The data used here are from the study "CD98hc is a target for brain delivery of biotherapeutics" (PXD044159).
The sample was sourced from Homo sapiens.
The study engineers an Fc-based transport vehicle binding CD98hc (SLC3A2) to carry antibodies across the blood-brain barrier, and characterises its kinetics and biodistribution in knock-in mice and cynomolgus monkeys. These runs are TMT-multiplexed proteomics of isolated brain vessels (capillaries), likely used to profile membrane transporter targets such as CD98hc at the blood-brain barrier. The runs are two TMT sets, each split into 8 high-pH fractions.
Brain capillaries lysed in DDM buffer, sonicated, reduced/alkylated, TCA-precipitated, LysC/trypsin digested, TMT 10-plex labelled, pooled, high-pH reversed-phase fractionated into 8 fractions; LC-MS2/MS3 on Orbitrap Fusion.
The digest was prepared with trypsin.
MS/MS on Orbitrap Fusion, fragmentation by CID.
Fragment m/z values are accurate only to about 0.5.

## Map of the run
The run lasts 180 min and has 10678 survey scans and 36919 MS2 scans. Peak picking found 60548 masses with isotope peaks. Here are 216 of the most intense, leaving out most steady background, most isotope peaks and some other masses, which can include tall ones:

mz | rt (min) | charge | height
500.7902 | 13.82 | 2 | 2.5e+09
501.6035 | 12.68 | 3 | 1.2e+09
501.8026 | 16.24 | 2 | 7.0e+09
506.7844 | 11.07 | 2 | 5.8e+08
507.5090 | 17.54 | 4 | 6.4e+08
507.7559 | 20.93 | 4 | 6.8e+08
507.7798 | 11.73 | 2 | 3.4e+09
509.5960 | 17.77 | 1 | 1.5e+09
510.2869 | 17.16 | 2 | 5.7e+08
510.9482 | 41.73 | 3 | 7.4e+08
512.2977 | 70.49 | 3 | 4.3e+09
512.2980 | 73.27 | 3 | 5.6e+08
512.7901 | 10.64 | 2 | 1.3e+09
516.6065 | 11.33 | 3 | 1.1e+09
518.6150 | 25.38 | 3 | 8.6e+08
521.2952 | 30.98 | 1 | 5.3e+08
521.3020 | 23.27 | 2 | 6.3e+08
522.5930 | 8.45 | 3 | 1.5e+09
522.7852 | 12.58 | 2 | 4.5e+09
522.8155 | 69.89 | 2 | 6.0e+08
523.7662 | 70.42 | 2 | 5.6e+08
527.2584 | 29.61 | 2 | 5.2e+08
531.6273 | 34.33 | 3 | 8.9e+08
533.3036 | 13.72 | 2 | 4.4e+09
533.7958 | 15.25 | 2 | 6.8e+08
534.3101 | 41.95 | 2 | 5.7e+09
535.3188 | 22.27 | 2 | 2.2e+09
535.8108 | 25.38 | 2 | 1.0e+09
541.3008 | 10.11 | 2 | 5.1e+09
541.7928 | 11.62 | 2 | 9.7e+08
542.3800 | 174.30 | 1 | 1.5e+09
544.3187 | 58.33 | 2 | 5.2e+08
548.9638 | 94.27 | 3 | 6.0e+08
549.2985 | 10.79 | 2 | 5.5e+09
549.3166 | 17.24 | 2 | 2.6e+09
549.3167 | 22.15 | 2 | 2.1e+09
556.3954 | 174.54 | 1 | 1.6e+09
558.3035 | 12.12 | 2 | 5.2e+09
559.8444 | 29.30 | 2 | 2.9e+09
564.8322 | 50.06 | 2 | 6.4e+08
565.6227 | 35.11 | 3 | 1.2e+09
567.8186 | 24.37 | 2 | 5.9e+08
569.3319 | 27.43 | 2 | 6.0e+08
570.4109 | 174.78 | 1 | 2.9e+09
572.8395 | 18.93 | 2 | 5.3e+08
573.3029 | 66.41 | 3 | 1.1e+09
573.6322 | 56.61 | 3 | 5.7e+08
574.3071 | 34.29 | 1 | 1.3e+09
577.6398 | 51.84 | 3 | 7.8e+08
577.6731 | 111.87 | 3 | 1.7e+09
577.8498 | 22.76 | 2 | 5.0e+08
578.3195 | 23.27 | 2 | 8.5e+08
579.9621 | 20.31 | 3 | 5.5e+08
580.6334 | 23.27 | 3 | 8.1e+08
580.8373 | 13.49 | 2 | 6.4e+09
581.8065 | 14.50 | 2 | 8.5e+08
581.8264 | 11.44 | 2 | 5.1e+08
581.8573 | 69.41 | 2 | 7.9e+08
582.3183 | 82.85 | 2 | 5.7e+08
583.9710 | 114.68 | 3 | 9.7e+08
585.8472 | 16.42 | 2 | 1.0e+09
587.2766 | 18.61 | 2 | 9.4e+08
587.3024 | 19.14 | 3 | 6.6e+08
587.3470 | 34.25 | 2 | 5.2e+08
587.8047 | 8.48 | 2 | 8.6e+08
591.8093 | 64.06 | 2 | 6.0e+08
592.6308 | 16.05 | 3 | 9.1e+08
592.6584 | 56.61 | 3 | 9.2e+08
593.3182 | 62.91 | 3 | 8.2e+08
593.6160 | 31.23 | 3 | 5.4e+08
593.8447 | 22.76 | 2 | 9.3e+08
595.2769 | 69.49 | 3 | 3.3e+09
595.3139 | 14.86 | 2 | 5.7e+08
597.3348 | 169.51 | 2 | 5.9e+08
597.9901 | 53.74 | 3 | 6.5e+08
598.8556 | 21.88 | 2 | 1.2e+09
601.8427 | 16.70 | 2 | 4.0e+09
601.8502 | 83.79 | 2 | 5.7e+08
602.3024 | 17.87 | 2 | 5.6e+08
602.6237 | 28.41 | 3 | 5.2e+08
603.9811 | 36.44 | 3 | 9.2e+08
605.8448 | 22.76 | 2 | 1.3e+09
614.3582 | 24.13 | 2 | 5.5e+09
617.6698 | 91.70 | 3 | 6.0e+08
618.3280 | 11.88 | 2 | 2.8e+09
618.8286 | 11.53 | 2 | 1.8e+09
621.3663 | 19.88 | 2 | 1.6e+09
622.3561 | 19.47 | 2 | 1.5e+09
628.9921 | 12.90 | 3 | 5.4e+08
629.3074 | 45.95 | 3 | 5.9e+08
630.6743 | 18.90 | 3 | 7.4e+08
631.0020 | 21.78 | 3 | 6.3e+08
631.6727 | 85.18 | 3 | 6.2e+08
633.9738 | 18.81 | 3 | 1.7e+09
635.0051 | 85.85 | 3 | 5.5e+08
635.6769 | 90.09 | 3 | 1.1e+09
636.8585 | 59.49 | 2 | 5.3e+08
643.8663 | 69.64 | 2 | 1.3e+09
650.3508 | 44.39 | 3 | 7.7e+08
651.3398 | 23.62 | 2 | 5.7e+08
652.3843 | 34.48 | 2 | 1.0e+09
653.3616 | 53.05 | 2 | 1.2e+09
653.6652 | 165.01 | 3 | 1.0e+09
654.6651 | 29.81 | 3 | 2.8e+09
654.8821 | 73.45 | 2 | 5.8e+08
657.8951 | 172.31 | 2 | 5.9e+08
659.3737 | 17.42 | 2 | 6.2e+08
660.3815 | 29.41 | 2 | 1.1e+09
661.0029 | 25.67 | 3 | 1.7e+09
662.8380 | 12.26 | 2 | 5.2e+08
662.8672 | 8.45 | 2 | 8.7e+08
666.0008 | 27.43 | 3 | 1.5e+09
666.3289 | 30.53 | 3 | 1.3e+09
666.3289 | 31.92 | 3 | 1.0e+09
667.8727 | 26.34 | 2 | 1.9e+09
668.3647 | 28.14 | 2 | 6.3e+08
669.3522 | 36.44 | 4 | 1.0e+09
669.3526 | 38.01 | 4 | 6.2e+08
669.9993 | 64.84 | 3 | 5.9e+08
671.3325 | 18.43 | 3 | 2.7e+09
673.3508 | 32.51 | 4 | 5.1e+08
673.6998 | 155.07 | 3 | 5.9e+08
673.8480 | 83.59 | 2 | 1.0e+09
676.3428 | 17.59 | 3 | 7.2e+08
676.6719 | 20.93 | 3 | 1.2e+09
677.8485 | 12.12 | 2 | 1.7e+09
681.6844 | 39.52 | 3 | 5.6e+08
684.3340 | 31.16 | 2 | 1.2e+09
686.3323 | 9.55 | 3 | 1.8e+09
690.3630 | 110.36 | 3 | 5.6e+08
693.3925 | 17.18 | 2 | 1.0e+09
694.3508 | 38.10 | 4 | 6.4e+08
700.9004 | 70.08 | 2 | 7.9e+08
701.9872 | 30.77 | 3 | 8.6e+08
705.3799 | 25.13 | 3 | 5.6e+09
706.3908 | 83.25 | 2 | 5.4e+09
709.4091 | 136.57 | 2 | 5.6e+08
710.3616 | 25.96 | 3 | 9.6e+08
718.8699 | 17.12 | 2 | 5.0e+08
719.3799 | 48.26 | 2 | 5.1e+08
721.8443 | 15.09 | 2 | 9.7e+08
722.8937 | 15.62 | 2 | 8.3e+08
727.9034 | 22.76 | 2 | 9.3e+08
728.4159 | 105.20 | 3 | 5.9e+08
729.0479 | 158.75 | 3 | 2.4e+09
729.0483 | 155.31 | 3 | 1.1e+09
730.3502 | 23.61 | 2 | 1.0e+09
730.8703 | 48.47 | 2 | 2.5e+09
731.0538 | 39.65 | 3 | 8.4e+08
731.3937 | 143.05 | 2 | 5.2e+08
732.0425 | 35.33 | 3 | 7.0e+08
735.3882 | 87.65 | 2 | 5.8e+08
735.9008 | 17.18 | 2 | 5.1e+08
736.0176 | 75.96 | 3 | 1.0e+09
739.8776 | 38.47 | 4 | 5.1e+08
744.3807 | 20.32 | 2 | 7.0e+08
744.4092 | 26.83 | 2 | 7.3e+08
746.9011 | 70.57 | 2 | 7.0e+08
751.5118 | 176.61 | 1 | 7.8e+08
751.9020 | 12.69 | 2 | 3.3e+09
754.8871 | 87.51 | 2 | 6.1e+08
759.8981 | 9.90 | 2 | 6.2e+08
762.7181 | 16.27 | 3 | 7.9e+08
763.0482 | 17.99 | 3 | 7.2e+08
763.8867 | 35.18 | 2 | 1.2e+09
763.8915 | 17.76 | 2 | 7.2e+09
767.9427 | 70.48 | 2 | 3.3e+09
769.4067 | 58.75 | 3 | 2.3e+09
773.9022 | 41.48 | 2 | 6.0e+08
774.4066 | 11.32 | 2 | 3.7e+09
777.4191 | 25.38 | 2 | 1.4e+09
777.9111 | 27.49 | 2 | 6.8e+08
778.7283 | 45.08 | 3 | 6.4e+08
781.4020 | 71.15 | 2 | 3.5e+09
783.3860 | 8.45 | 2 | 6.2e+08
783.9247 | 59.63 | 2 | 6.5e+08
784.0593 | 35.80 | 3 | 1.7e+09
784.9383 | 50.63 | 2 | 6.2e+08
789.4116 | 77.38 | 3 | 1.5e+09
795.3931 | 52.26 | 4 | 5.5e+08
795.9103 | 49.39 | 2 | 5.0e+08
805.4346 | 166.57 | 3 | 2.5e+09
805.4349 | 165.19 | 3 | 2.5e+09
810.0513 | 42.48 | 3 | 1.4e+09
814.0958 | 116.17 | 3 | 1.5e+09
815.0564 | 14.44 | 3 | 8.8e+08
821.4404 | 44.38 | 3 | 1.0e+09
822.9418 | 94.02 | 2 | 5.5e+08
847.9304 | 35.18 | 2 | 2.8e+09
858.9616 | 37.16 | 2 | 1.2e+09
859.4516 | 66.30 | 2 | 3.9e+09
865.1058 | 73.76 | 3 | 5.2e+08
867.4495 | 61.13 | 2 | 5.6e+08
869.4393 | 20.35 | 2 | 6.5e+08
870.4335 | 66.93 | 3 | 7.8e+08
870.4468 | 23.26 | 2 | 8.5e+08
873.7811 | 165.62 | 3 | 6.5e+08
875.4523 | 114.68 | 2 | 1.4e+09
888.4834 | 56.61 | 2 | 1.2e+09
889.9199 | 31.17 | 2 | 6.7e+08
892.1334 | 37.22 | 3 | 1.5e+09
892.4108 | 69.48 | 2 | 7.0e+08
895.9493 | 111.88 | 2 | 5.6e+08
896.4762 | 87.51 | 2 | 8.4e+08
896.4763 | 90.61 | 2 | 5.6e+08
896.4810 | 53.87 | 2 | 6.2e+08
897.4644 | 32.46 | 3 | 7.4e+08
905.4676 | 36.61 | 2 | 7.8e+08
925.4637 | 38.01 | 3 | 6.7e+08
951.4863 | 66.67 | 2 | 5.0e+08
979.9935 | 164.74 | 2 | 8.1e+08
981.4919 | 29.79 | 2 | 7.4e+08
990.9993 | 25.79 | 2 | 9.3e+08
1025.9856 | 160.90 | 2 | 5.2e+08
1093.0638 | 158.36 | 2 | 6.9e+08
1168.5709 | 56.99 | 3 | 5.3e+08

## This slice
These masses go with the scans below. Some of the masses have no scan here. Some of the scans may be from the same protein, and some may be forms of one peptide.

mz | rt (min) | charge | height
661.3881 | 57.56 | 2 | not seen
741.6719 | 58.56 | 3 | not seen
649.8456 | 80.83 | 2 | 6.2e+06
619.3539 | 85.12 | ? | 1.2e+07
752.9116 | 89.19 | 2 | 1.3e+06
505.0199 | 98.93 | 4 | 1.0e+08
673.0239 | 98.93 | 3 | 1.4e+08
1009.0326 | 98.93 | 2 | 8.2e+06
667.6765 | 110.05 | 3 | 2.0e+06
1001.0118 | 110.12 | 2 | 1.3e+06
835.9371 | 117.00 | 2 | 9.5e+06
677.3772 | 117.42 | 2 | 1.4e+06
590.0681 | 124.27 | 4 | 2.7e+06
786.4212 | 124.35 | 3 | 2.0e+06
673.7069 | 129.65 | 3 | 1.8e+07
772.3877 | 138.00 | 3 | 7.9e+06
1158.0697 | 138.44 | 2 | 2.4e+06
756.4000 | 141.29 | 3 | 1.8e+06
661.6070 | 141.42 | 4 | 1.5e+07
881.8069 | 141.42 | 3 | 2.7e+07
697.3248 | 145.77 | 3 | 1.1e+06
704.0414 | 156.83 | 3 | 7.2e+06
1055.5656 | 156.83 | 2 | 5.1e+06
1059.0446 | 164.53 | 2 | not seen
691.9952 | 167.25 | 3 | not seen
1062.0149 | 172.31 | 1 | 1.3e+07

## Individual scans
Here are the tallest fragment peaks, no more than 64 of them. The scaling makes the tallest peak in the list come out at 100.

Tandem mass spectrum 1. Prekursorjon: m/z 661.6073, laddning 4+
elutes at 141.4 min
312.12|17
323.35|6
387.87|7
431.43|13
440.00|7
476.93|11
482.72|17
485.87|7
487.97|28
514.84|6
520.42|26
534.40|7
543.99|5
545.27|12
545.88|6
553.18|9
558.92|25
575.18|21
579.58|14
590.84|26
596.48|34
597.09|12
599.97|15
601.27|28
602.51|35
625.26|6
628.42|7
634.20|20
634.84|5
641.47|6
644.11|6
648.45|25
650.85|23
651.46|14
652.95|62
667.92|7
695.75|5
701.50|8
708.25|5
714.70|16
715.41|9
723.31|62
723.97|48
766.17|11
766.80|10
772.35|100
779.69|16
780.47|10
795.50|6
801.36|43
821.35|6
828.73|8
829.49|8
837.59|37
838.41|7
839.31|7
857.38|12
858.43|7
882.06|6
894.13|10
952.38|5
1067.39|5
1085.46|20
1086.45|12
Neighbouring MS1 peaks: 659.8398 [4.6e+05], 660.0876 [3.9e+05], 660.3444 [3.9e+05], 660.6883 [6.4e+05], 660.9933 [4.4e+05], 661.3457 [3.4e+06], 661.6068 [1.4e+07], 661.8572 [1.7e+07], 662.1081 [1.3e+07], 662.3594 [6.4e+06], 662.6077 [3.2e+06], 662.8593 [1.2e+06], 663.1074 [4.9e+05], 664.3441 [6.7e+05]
Peptide call: EISPDTTLLDLQNNDISELRK[+229.1629]
Confidence: secure
Peaks accounted for: 312.12 -> b3-H2O | 323.35 -> y3(2+) | 387.87 -> y4(2+) | 431.43 -> y5(2+) | 482.72 -> y10(3+) | 487.97 -> y6(2+) | 520.42 -> y11(3+) | 534.40 -> b10-H2O(2+) | 558.92 -> y12(3+) | 596.48 -> y13(3+) | 599.97 -> b11(2+) | 602.51 -> y8(2+) | 625.26 -> b6-H2O | 634.20 -> y14(3+) | 701.50 -> y16(3+) | 723.31 -> y10(2+) | 772.35 -> y18(3+) | 801.36 -> y19(3+) | 837.59 -> y12(2+) | 857.38 -> b8 | 858.43 -> b8+i | 894.13 -> y13(2+) | 1085.46 -> b10 | 1086.45 -> b10+i

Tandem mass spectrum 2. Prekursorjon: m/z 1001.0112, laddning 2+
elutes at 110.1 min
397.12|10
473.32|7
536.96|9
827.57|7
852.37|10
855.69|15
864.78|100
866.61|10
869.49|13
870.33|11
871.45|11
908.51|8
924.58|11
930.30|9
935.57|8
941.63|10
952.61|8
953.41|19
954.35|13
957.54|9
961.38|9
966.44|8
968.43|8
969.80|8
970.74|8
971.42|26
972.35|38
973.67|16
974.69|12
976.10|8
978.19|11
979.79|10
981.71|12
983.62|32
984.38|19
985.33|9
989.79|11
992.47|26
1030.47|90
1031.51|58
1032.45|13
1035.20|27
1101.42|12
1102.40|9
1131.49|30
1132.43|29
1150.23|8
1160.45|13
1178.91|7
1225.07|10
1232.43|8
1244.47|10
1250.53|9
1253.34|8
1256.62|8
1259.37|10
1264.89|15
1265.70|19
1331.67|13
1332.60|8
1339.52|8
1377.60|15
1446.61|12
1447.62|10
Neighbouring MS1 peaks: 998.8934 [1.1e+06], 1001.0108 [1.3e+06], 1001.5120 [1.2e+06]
Peptide call: C[+57.0215]IPALDSLTPANEDQK[+229.1629]
Confidence: probable
Peaks accounted for: 852.37 -> b8-H2O | 864.78 -> y14(2+) | 953.41 -> b9-H2O | 954.35 -> b9-H2O+i | 971.42 -> b9 | 1030.47 -> y7 | 1031.51 -> y7+i | 1131.49 -> y8 | 1244.47 -> y9 | 1331.67 -> y10 | 1332.60 -> y10+i | 1446.61 -> y11 | 1447.62 -> y11+i

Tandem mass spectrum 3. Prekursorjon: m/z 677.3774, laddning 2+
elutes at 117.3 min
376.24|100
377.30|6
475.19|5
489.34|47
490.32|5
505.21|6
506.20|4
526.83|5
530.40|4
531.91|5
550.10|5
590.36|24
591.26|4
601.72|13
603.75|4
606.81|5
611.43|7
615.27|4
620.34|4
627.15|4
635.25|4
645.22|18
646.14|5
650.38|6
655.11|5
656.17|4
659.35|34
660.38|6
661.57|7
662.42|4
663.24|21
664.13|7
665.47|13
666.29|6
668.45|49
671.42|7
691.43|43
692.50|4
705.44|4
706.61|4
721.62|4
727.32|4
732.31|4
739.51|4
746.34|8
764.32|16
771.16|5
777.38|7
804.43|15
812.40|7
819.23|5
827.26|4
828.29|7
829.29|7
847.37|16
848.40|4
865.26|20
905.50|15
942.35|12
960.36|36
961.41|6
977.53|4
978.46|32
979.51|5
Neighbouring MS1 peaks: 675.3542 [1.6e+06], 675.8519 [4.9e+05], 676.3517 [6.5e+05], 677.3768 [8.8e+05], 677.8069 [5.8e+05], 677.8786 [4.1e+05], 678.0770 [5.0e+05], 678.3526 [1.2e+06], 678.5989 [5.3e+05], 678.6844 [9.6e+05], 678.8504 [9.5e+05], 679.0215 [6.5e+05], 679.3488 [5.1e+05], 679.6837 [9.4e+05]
Peptide call: DGEFTLTTLK[+229.1629]
Confidence: secure
Peaks accounted for: 376.24 -> y1 | 377.30 -> y1+i | 489.34 -> y2 | 490.32 -> y2+i | 550.10 -> b5 | 590.36 -> y3 | 591.26 -> y3+i | 635.25 -> a6 | 645.22 -> b6-H2O | 646.14 -> b6-H2O+i | 663.24 -> b6 | 664.13 -> b6+i | 668.45 -> parent-H2O(2+) | 691.43 -> y4 | 692.50 -> y4+i | 746.34 -> b7-H2O | 764.32 -> b7 | 804.43 -> y5 | 847.37 -> b8-H2O | 848.40 -> b8-H2O+i | 865.26 -> b8 | 905.50 -> y6 | 960.36 -> b9-H2O | 961.41 -> b9-H2O+i | 978.46 -> b9 | 979.51 -> b9+i

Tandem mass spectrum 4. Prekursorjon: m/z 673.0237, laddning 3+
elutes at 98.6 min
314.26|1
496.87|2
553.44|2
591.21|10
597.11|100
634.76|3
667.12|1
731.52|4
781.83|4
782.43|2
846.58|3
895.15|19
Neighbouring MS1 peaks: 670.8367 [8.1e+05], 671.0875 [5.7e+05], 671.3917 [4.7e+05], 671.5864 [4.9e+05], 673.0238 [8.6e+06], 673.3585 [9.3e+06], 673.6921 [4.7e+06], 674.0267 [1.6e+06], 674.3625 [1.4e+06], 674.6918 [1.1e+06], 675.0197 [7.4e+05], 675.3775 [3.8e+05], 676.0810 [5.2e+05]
Peptide call: DLPETLNELHLDHNK[+229.1629]
Confidence: secure
Peaks accounted for: 591.21 -> y13-H2O(3+) | 597.11 -> y13(3+) | 634.76 -> y14(3+) | 731.52 -> y10(2+) | 781.83 -> y11(2+) | 846.58 -> y12(2+) | 895.15 -> y13(2+)

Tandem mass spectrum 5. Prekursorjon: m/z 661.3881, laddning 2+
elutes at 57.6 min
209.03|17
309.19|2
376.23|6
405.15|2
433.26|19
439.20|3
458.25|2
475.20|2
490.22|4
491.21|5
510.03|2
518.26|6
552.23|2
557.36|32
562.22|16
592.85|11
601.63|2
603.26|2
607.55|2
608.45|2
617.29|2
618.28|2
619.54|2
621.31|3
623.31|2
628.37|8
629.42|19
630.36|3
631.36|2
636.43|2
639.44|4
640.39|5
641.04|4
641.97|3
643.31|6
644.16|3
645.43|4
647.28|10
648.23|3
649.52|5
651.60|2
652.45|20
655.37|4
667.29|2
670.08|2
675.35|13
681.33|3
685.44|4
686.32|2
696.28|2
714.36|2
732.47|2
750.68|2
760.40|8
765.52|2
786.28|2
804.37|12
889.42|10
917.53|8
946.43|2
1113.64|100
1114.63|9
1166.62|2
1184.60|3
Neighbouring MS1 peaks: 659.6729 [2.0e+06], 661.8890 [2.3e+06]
Peptide call: HAPVLELEGK[+229.1629]
Confidence: secure
Peaks accounted for: 209.03 -> b2 | 376.23 -> y1 | 433.26 -> y2 | 490.22 -> a5 | 518.26 -> b5 | 557.36 -> y8(2+) | 562.22 -> y3 | 592.85 -> y9(2+) | 629.42 -> b6-H2O | 630.36 -> b6-H2O+i | 647.28 -> b6 | 648.23 -> b6+i | 652.45 -> parent-H2O(2+) | 675.35 -> y4 | 760.40 -> b7 | 804.37 -> y5 | 889.42 -> b8 | 917.53 -> y6 | 946.43 -> b9 | 1113.64 -> y8 | 1114.63 -> y8+i | 1184.60 -> y9

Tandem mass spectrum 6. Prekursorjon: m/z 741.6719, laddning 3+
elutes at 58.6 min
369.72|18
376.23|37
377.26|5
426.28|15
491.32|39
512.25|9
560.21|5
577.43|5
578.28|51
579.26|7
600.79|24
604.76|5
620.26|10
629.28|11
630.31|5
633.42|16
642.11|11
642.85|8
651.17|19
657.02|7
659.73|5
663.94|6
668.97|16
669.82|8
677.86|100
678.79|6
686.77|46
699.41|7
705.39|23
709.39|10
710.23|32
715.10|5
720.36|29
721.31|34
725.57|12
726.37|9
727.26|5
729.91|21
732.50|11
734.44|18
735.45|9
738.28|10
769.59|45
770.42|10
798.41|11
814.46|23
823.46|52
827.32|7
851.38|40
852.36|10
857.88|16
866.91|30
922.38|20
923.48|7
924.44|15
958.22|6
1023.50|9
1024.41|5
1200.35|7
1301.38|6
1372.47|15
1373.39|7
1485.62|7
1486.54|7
Peptide call: HLDAC[+57.0215]ETMGNATAIC[+57.0215]SDK[+229.1629]
Confidence: secure
Peaks accounted for: 369.72 -> y4(2+) | 376.23 -> y1 | 377.26 -> y1+i | 426.28 -> y5(2+) | 491.32 -> y2 | 512.25 -> y7(2+) | 560.21 -> y3-H2O | 578.28 -> y3 | 600.79 -> b11(2+) | 604.76 -> y9(2+) | 633.42 -> y10(2+) | 651.17 -> b12(2+) | 677.86 -> b13-H2O(2+) | 686.77 -> b13(2+) | 720.36 -> y4-H2O | 721.31 -> y4-NH3 | 734.44 -> b14-H2O(2+) | 738.28 -> y4 | 823.46 -> b15(2+) | 827.32 -> b7 | 851.38 -> y5 | 852.36 -> y5+i | 857.88 -> b16-H2O(2+) | 866.91 -> b16(2+) | 922.38 -> y6 | 923.48 -> y6+i | 924.44 -> b17(2+) | 958.22 -> b8 | 1023.50 -> y7 | 1024.41 -> y7+i | 1200.35 -> b11 | 1301.38 -> b12 | 1372.47 -> b13 | 1373.39 -> b13+i | 1485.62 -> b14 | 1486.54 -> b14+i

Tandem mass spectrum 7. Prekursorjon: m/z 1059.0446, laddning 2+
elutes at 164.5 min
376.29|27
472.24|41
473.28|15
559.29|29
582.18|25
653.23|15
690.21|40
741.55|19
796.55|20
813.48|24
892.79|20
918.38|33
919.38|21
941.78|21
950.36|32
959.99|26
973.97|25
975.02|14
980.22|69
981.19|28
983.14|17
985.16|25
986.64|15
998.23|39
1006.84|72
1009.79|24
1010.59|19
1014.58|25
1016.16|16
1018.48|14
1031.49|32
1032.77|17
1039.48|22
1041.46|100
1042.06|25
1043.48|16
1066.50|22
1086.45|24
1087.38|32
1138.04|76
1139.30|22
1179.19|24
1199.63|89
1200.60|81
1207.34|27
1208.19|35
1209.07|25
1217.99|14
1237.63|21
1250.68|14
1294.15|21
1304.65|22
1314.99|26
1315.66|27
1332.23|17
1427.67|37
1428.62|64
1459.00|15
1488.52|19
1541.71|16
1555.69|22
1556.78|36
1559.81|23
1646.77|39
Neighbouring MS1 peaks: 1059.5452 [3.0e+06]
Peptide call: [+229.1629]-EISPDTTLLDLQNNDIS
Confidence: secure
Peaks accounted for: 472.24 -> b2 | 473.28 -> b2+i | 559.29 -> b3 | 690.21 -> y6 | 918.38 -> y8 | 919.38 -> y8+i | 1031.49 -> y9 | 1086.45 -> b8 | 1199.63 -> b9 | 1200.60 -> b9+i | 1427.67 -> b11 | 1541.71 -> y14-NH3 | 1555.69 -> b12

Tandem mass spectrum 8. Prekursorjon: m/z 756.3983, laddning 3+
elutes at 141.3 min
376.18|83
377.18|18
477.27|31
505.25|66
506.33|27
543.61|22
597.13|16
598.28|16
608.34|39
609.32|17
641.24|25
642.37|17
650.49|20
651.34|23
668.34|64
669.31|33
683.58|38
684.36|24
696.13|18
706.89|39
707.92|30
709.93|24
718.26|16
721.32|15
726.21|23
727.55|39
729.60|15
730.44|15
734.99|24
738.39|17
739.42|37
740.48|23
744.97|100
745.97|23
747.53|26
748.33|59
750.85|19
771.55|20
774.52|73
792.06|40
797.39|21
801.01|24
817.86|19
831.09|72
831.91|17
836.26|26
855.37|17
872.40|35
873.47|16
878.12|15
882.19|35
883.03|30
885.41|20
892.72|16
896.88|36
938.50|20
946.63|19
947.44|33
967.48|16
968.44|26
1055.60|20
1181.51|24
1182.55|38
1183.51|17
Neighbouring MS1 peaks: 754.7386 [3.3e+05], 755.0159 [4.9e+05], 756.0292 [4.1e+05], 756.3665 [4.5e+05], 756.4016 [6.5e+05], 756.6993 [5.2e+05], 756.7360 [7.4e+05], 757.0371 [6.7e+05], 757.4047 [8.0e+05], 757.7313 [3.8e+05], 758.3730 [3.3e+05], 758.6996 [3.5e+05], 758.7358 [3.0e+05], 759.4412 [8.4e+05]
Peptide call: IQEIIEQLDVTTSEYEK[+229.1629]
Confidence: secure
Peaks accounted for: 376.18 -> y1 | 377.18 -> y1+i | 505.25 -> y2 | 506.33 -> y2+i | 597.13 -> b5 | 668.34 -> y3 | 669.31 -> y3+i | 683.58 -> b12-H2O(2+) | 726.21 -> b6 | 771.55 -> y11(2+) | 797.39 -> y4 | 836.26 -> y12(2+) or b7-H2O | 882.19 -> b15(2+) | 892.72 -> y13(2+) | 946.63 -> b16(2+) | 967.48 -> b8 or y6-H2O | 968.44 -> y6-NH3 | 1181.51 -> b10

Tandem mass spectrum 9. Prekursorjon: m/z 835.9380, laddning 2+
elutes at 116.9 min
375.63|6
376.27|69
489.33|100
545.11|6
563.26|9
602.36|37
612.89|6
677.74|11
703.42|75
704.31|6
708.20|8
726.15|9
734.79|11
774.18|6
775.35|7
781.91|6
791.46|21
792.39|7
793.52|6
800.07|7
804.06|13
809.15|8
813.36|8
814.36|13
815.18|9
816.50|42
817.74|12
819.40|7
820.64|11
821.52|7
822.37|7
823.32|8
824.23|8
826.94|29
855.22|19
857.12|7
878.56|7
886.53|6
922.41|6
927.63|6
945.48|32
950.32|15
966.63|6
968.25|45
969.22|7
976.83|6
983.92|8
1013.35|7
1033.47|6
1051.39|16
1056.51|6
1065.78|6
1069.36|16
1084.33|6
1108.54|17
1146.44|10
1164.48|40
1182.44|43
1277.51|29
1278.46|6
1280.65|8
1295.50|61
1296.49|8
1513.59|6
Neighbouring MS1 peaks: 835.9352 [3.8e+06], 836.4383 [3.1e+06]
Peptide call: SDTSGDYEITLLK[+229.1629]
Confidence: secure
Peaks accounted for: 376.27 -> y1 | 489.33 -> y2 | 545.11 -> b6-H2O | 563.26 -> b6 | 602.36 -> y3 | 703.42 -> y4 | 704.31 -> y4+i | 708.20 -> b7-H2O | 726.15 -> b7 | 734.79 -> y11(2+) | 816.50 -> y5 | 826.94 -> parent-H2O(2+) | 855.22 -> b8 | 927.63 -> y6-H2O | 945.48 -> y6 | 950.32 -> b9-H2O | 968.25 -> b9 | 969.22 -> b9+i | 1051.39 -> b10-H2O | 1069.36 -> b10 | 1108.54 -> y7 | 1164.48 -> b11-H2O | 1182.44 -> b11 | 1277.51 -> b12-H2O | 1278.46 -> b12-H2O+i | 1280.65 -> y9 | 1295.50 -> b12 | 1296.49 -> b12+i

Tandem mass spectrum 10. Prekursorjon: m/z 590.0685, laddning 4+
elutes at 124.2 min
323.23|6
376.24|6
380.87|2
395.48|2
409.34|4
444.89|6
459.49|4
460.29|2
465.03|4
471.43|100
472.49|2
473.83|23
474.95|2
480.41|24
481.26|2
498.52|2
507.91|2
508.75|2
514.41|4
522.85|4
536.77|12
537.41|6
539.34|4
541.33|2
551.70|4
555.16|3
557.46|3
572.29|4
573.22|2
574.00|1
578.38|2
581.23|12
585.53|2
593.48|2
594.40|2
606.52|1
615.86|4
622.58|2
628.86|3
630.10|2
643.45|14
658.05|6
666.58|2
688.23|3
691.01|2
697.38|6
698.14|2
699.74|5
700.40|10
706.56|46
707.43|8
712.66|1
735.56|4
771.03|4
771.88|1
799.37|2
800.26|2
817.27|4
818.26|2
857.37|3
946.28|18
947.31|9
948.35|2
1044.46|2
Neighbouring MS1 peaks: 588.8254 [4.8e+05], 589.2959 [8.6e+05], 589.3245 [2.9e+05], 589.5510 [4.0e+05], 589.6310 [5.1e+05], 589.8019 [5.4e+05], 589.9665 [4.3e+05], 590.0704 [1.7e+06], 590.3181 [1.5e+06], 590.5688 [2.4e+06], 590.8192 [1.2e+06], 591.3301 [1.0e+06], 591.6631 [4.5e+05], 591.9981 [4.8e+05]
Peptide call: GGHFAAFEEPELLAQDIRK[+229.1629]
Confidence: secure
Peaks accounted for: 376.24 -> y1 | 471.43 -> y10(3+) | 473.83 -> b9(2+) | 480.41 -> y6(2+) | 536.77 -> y7(2+) | 643.45 -> b12(2+) | 658.05 -> y9(2+) | 688.23 -> b7 | 699.74 -> b13(2+) | 706.56 -> y10(2+) | 771.03 -> y11(2+) | 817.27 -> b8 | 818.26 -> b8+i | 946.28 -> b9 | 947.31 -> b9+i

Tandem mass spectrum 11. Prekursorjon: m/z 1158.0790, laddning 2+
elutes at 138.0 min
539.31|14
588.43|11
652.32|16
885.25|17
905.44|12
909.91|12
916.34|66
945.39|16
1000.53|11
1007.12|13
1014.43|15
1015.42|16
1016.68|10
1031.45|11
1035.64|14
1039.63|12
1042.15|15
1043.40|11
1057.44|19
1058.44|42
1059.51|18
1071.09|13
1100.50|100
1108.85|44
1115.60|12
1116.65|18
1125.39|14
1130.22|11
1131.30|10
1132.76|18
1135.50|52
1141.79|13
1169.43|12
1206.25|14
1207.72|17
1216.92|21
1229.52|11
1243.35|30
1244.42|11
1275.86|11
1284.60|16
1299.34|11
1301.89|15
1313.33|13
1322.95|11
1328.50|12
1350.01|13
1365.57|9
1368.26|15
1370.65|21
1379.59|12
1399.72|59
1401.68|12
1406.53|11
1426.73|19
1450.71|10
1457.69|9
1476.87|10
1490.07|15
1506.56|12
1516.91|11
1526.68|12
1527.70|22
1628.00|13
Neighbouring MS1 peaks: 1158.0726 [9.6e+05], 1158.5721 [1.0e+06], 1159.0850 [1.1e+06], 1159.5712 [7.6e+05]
Peptide call: DK[+229.1629]EETLPLEDGWWGPGTR
Confidence: uncertain
Peaks accounted for: 916.34 -> y8 | 945.39 -> b6 | 1014.43 -> a7 or y9-NH3 | 1031.45 -> y9 | 1100.50 -> y17(2+) | 1284.60 -> b9 | 1370.65 -> y12 | 1399.72 -> b10

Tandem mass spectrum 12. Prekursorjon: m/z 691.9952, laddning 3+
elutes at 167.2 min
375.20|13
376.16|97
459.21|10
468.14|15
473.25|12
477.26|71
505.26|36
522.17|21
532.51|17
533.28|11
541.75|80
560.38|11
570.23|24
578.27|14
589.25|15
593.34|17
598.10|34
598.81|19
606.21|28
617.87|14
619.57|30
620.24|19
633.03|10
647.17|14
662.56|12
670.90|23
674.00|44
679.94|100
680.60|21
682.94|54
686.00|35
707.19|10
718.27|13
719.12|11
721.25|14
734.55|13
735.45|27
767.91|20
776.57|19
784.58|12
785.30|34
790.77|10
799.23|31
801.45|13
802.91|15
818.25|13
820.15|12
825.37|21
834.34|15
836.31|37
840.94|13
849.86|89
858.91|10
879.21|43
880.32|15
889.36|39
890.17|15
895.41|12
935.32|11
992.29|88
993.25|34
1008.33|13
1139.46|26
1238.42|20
Peptide call: FMQDPMEIFVDDETK[+229.1629]
Confidence: secure
Peaks accounted for: 376.16 -> y1 | 459.21 -> y2-H2O | 468.14 -> y6(2+) | 477.26 -> y2 | 522.17 -> b4 | 541.75 -> y7(2+) | 570.23 -> b9(2+) | 589.25 -> y3-NH3 or y8-H2O(2+) | 598.10 -> y8(2+) | 606.21 -> y3 | 619.57 -> b10(2+) | 686.00 -> parent-H2O(3+) | 721.25 -> y4 | 799.23 -> b13(2+) | 834.34 -> y12(2+) | 836.31 -> y5 | 840.94 -> b14-H2O(2+) | 849.86 -> b14(2+) | 879.21 -> b7 | 880.32 -> b7+i | 935.32 -> y6 | 992.29 -> b8 | 993.25 -> b8+i | 1139.46 -> b9 | 1238.42 -> b10

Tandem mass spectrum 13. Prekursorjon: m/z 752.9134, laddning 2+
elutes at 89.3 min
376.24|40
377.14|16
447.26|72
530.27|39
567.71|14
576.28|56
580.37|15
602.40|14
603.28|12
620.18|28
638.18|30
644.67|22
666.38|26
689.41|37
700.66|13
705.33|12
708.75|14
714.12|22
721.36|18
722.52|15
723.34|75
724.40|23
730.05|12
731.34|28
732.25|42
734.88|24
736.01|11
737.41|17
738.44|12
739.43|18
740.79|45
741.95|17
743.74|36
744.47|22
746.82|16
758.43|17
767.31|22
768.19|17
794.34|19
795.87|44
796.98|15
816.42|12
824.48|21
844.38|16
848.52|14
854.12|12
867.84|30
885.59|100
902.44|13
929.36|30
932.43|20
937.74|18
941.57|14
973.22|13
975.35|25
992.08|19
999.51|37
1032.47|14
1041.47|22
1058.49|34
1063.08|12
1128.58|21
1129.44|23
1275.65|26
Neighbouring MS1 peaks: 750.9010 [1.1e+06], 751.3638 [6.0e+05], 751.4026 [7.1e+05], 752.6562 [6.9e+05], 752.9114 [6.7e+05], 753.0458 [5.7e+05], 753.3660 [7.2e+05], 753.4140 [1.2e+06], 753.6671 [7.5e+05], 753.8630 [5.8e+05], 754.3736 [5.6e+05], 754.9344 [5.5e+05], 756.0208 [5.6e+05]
Peptide call: TQFENPVLEAK[+229.1629]
Confidence: secure
Peaks accounted for: 376.24 -> y1 | 377.14 -> b3 | 447.26 -> y2 | 576.28 -> y3 | 620.18 -> b5 | 638.18 -> y9(2+) | 689.41 -> y4 | 743.74 -> parent-H2O(2+) | 816.42 -> b7 | 885.59 -> y6 | 929.36 -> b8 | 999.51 -> y7 | 1041.47 -> b9-NH3 | 1058.49 -> b9 | 1128.58 -> y8 | 1129.44 -> b10 | 1275.65 -> y9

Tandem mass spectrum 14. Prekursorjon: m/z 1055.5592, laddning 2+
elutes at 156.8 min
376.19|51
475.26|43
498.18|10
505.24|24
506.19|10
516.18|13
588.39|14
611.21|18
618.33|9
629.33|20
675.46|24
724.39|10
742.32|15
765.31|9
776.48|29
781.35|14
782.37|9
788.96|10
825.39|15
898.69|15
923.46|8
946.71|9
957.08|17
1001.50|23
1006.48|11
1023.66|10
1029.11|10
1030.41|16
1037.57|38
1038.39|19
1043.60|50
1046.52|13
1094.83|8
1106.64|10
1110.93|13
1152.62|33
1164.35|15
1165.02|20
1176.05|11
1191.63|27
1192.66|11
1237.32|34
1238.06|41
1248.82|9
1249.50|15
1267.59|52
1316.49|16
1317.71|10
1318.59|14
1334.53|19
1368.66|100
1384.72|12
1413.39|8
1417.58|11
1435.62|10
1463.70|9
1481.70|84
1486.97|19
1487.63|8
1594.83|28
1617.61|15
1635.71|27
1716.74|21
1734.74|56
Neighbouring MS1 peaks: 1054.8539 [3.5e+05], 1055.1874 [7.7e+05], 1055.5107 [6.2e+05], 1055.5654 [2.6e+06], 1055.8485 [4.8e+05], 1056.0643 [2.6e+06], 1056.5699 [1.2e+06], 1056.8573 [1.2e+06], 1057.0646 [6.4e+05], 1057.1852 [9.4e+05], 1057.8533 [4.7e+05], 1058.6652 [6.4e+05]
Peptide call: EASDIILTDDNFTSIVK[+229.1629]
Confidence: secure
Peaks accounted for: 376.19 -> y1 | 475.26 -> y2 | 498.18 -> b5-H2O | 516.18 -> b5 | 588.39 -> y3 | 611.21 -> b6-H2O | 629.33 -> b6 | 675.46 -> y4 | 724.39 -> b7-H2O | 742.32 -> b7 | 776.48 -> y5 | 825.39 -> b8-H2O | 923.46 -> y6 | 1037.57 -> y7 | 1038.39 -> y7+i | 1046.52 -> parent-H2O(2+) | 1152.62 -> y8 | 1267.59 -> y9 | 1316.49 -> b12-H2O | 1334.53 -> b12 | 1368.66 -> y10 | 1417.58 -> b13-H2O | 1435.62 -> b13 | 1463.70 -> y11-H2O | 1481.70 -> y11 | 1594.83 -> y12 | 1635.71 -> b15 | 1716.74 -> b16-H2O | 1734.74 -> b16

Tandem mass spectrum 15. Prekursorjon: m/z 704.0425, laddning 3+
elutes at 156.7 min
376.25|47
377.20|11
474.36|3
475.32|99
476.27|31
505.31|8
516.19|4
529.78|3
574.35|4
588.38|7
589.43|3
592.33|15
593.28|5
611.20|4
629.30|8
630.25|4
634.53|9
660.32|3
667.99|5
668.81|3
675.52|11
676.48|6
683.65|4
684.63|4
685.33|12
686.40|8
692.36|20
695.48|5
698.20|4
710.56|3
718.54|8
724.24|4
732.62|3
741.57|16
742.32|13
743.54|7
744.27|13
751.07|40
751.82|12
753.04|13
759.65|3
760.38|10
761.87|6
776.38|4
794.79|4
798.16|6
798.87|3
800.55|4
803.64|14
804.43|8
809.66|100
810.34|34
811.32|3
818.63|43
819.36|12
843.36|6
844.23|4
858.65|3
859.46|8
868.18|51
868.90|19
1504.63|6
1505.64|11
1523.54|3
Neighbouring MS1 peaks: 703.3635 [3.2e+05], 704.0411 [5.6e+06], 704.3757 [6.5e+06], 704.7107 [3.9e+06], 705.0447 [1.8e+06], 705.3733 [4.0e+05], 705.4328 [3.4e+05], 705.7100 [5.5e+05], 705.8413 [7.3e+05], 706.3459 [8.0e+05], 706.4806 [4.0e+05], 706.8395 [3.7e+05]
The same neutral mass as scan 14, in a different charge state and at about the same time. Recurring here: scan 14's b5, b6, y1, y2, y3, y4 and y5.
Peptide call: EASDIILTDDNFTSIVK[+229.1629]
Confidence: secure
Peaks accounted for: 376.25 -> y1 | 377.20 -> y1+i | 475.32 -> y2 | 476.27 -> y2+i | 516.19 -> b5 | 588.38 -> y3 | 589.43 -> y3+i | 611.20 -> b6-H2O | 629.30 -> b6 | 630.25 -> b6+i | 634.53 -> y9(2+) | 667.99 -> b12(2+) | 675.52 -> y4 | 676.48 -> y4+i | 685.33 -> y10(2+) | 718.54 -> b13(2+) | 741.57 -> y11(2+) | 753.04 -> b14-H2O(2+) | 761.87 -> b14(2+) | 776.38 -> y5 | 798.16 -> y12(2+) | 809.66 -> b15-H2O(2+) | 818.63 -> b15(2+) | 843.36 -> b8 | 868.18 -> b16(2+) | 1504.63 -> b14-H2O | 1505.64 -> b14-NH3

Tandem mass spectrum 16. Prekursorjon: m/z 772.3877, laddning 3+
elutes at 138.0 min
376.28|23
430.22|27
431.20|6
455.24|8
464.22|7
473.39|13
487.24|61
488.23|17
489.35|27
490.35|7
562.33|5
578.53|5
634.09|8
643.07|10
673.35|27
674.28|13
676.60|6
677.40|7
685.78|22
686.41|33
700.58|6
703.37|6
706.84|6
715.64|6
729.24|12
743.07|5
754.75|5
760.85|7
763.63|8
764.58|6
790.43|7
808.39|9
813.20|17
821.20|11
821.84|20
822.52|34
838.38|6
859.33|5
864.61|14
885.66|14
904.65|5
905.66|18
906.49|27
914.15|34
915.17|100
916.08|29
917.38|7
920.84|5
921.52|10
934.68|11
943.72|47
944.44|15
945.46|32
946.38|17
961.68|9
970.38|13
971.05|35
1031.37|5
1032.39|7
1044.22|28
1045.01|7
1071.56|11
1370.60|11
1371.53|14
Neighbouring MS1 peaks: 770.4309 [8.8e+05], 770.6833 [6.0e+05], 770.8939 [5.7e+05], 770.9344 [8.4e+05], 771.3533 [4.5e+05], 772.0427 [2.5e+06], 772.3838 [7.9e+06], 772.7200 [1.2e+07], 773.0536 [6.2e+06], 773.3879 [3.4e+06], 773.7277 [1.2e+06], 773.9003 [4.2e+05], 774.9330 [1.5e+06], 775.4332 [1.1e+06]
Peptide call: DK[+229.1629]EETLPLEDGWWGPGTR
Confidence: secure
Peaks accounted for: 430.22 -> y4 | 431.20 -> y4+i | 455.24 -> b2-H2O | 473.39 -> b6(2+) or b2 | 487.24 -> y5 | 488.23 -> y5+i | 578.53 -> b8(2+) | 643.07 -> b9(2+) | 673.35 -> y6 | 674.28 -> y6+i | 685.78 -> y12(2+) | 700.58 -> b10(2+) | 703.37 -> a4 | 729.24 -> b11(2+) | 821.84 -> b12(2+) | 859.33 -> y7 | 915.17 -> b13(2+) | 934.68 -> b14-H2O(2+) | 943.72 -> b14(2+) | 945.46 -> b6 | 946.38 -> b6+i | 1031.37 -> y9 | 1370.60 -> y12

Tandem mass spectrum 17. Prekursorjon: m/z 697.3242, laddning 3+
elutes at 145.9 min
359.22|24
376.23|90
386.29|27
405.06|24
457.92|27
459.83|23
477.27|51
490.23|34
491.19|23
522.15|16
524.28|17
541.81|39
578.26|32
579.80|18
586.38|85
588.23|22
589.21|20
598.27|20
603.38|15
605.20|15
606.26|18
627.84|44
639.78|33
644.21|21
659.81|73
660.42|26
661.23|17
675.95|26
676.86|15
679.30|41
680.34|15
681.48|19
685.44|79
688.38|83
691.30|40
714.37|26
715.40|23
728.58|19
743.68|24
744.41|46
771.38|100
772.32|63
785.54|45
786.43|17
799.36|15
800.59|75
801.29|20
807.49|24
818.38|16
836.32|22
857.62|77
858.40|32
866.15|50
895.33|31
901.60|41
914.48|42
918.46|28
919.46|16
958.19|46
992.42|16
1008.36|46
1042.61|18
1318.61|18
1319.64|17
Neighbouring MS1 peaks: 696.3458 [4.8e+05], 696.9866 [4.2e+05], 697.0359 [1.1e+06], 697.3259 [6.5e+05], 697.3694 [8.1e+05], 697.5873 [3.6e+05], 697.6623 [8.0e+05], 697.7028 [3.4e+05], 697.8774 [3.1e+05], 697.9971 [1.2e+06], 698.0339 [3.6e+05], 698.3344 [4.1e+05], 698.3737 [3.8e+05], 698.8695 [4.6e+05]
Peptide call: FMQDP[+15.9949]MEIFVDDETK[+229.1629]
Confidence: uncertain
Runners-up: FMQDPM[+15.9949]EIFVDDETK[+229.1629] (outside chance); FM[+15.9949]QDPMEIFVDDETK[+229.1629] (outside chance)
Peaks accounted for (first sequence): 359.22 -> y1-NH3 | 376.23 -> y1 | 477.27 -> y2 | 522.15 -> b4 | 541.81 -> y7(2+) | 578.26 -> b9(2+) | 588.23 -> y3-H2O | 598.27 -> y8(2+) | 606.26 -> y3 | 627.84 -> b10(2+) | 685.44 -> b11(2+) | 691.30 -> parent-H2O(3+) | 728.58 -> y10(2+) | 807.49 -> b13(2+) | 818.38 -> y5-H2O | 836.32 -> y5 | 857.62 -> b14(2+) | 895.33 -> b7 | 918.46 -> y6-NH3 | 919.46 -> y6-NH3+i | 1008.36 -> b8

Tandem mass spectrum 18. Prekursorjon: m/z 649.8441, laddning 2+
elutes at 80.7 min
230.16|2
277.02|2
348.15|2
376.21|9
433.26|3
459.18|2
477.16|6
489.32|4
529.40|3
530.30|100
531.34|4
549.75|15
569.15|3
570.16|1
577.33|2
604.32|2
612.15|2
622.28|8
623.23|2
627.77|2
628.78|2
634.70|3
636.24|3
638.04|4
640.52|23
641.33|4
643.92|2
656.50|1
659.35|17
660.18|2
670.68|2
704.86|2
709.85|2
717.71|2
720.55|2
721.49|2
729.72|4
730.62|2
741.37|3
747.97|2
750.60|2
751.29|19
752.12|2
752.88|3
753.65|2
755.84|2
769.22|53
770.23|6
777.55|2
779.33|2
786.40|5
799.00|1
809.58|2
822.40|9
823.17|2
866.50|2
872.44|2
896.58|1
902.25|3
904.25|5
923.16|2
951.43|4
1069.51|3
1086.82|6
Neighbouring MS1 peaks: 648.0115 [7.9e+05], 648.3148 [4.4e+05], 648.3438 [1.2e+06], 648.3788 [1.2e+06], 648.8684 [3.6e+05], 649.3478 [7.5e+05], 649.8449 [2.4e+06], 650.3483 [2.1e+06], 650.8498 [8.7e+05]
Peptide call: SIFEYEPGK[+229.1629]
Confidence: secure
Peaks accounted for: 376.21 -> y1 | 433.26 -> y2 | 459.18 -> b4-H2O | 477.16 -> b4 | 530.30 -> y3 | 531.34 -> y3+i | 549.75 -> y7(2+) | 622.28 -> b5-H2O | 623.23 -> b5-H2O+i | 640.52 -> parent-H2O(2+) | 659.35 -> y4 | 660.18 -> y4+i | 741.37 -> a6 | 751.29 -> b6-H2O | 752.12 -> b6-H2O+i | 769.22 -> b6 | 770.23 -> b6+i | 822.40 -> y5 | 951.43 -> y6

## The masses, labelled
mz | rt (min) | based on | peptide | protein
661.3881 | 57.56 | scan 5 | HAPVLELEGK[+229.1629] | CAP2
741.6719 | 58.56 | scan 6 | HLDAC[+57.0215]ETMGNATAIC[+57.0215]SDK[+229.1629] | ATP2B4 (or a close relative)
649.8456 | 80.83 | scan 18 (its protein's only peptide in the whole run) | SIFEYEPGK[+229.1629] | SORBS2 (rests on one peptide)
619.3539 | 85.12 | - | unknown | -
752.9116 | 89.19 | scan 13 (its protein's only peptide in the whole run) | TQFENPVLEAK[+229.1629] | MAGI2 (rests on one peptide)
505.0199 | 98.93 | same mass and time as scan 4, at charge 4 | DLPETLNELHLDHNK[+229.1629] | BGN
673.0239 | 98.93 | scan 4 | DLPETLNELHLDHNK[+229.1629] | BGN
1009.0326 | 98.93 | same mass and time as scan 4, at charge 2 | DLPETLNELHLDHNK[+229.1629] | BGN
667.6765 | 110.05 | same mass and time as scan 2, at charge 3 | C[+57.0215]IPALDSLTPANEDQK[+229.1629] | HSPD1
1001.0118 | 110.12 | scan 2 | C[+57.0215]IPALDSLTPANEDQK[+229.1629] | HSPD1
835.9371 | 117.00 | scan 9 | SDTSGDYEITLLK[+229.1629] | ANXA3
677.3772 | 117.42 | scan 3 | DGEFTLTTLK[+229.1629] | PALM2AKAP2
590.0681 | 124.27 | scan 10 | GGHFAAFEEPELLAQDIRK[+229.1629] | EPHX1
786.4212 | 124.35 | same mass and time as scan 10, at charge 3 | GGHFAAFEEPELLAQDIRK[+229.1629] | EPHX1
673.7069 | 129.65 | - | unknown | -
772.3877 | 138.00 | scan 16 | DK[+229.1629]EETLPLEDGWWGPGTR | EPHX1
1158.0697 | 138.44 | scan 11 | DK[+229.1629]EETLPLEDGWWGPGTR (uncertain) | EPHX1, if the peptide is right
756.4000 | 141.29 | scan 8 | IQEIIEQLDVTTSEYEK[+229.1629] | HSPD1
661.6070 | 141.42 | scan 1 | EISPDTTLLDLQNNDISELRK[+229.1629] | BGN
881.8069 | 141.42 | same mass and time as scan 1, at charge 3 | EISPDTTLLDLQNNDISELRK[+229.1629] | BGN
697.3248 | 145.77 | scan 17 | FMQDP[+15.9949]MEIFVDDETK[+229.1629] (site uncertain) | DDX39B
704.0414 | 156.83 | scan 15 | EASDIILTDDNFTSIVK[+229.1629] | ATP2B4 (or a close relative)
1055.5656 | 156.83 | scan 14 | EASDIILTDDNFTSIVK[+229.1629] | ATP2B4 (or a close relative)
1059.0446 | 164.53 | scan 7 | [+229.1629]-EISPDTTLLDLQNNDIS | BGN
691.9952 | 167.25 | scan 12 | FMQDPMEIFVDDETK[+229.1629] | DDX39B
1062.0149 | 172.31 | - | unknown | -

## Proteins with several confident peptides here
- Scans 1, 4 and 7: 3 peptides of Biglycan (BGN, P21810). These scans cover residues 87-107 and 226-240 of its 368 residues.
- Scans 2 and 8: 2 peptides of 60 kDa heat shock protein, mitochondrial (HSPD1, P10809). These scans cover residues 371-387 and 447-462 of its 573 residues.
- Scans 6, 14 and 15: 2 peptides of Plasma membrane calcium-transporting ATPase 4 (ATP2B4, P23634). These scans cover residues 449-466 and 812-828 of its 1241 residues. Each could also come from a close relative.
- Scans 10 and 16: 2 peptides of Epoxide hydrolase 1 (EPHX1, P07099). These scans cover residues 22-39 and 429-447 of its 455 residues. Scan 11 may belong here too.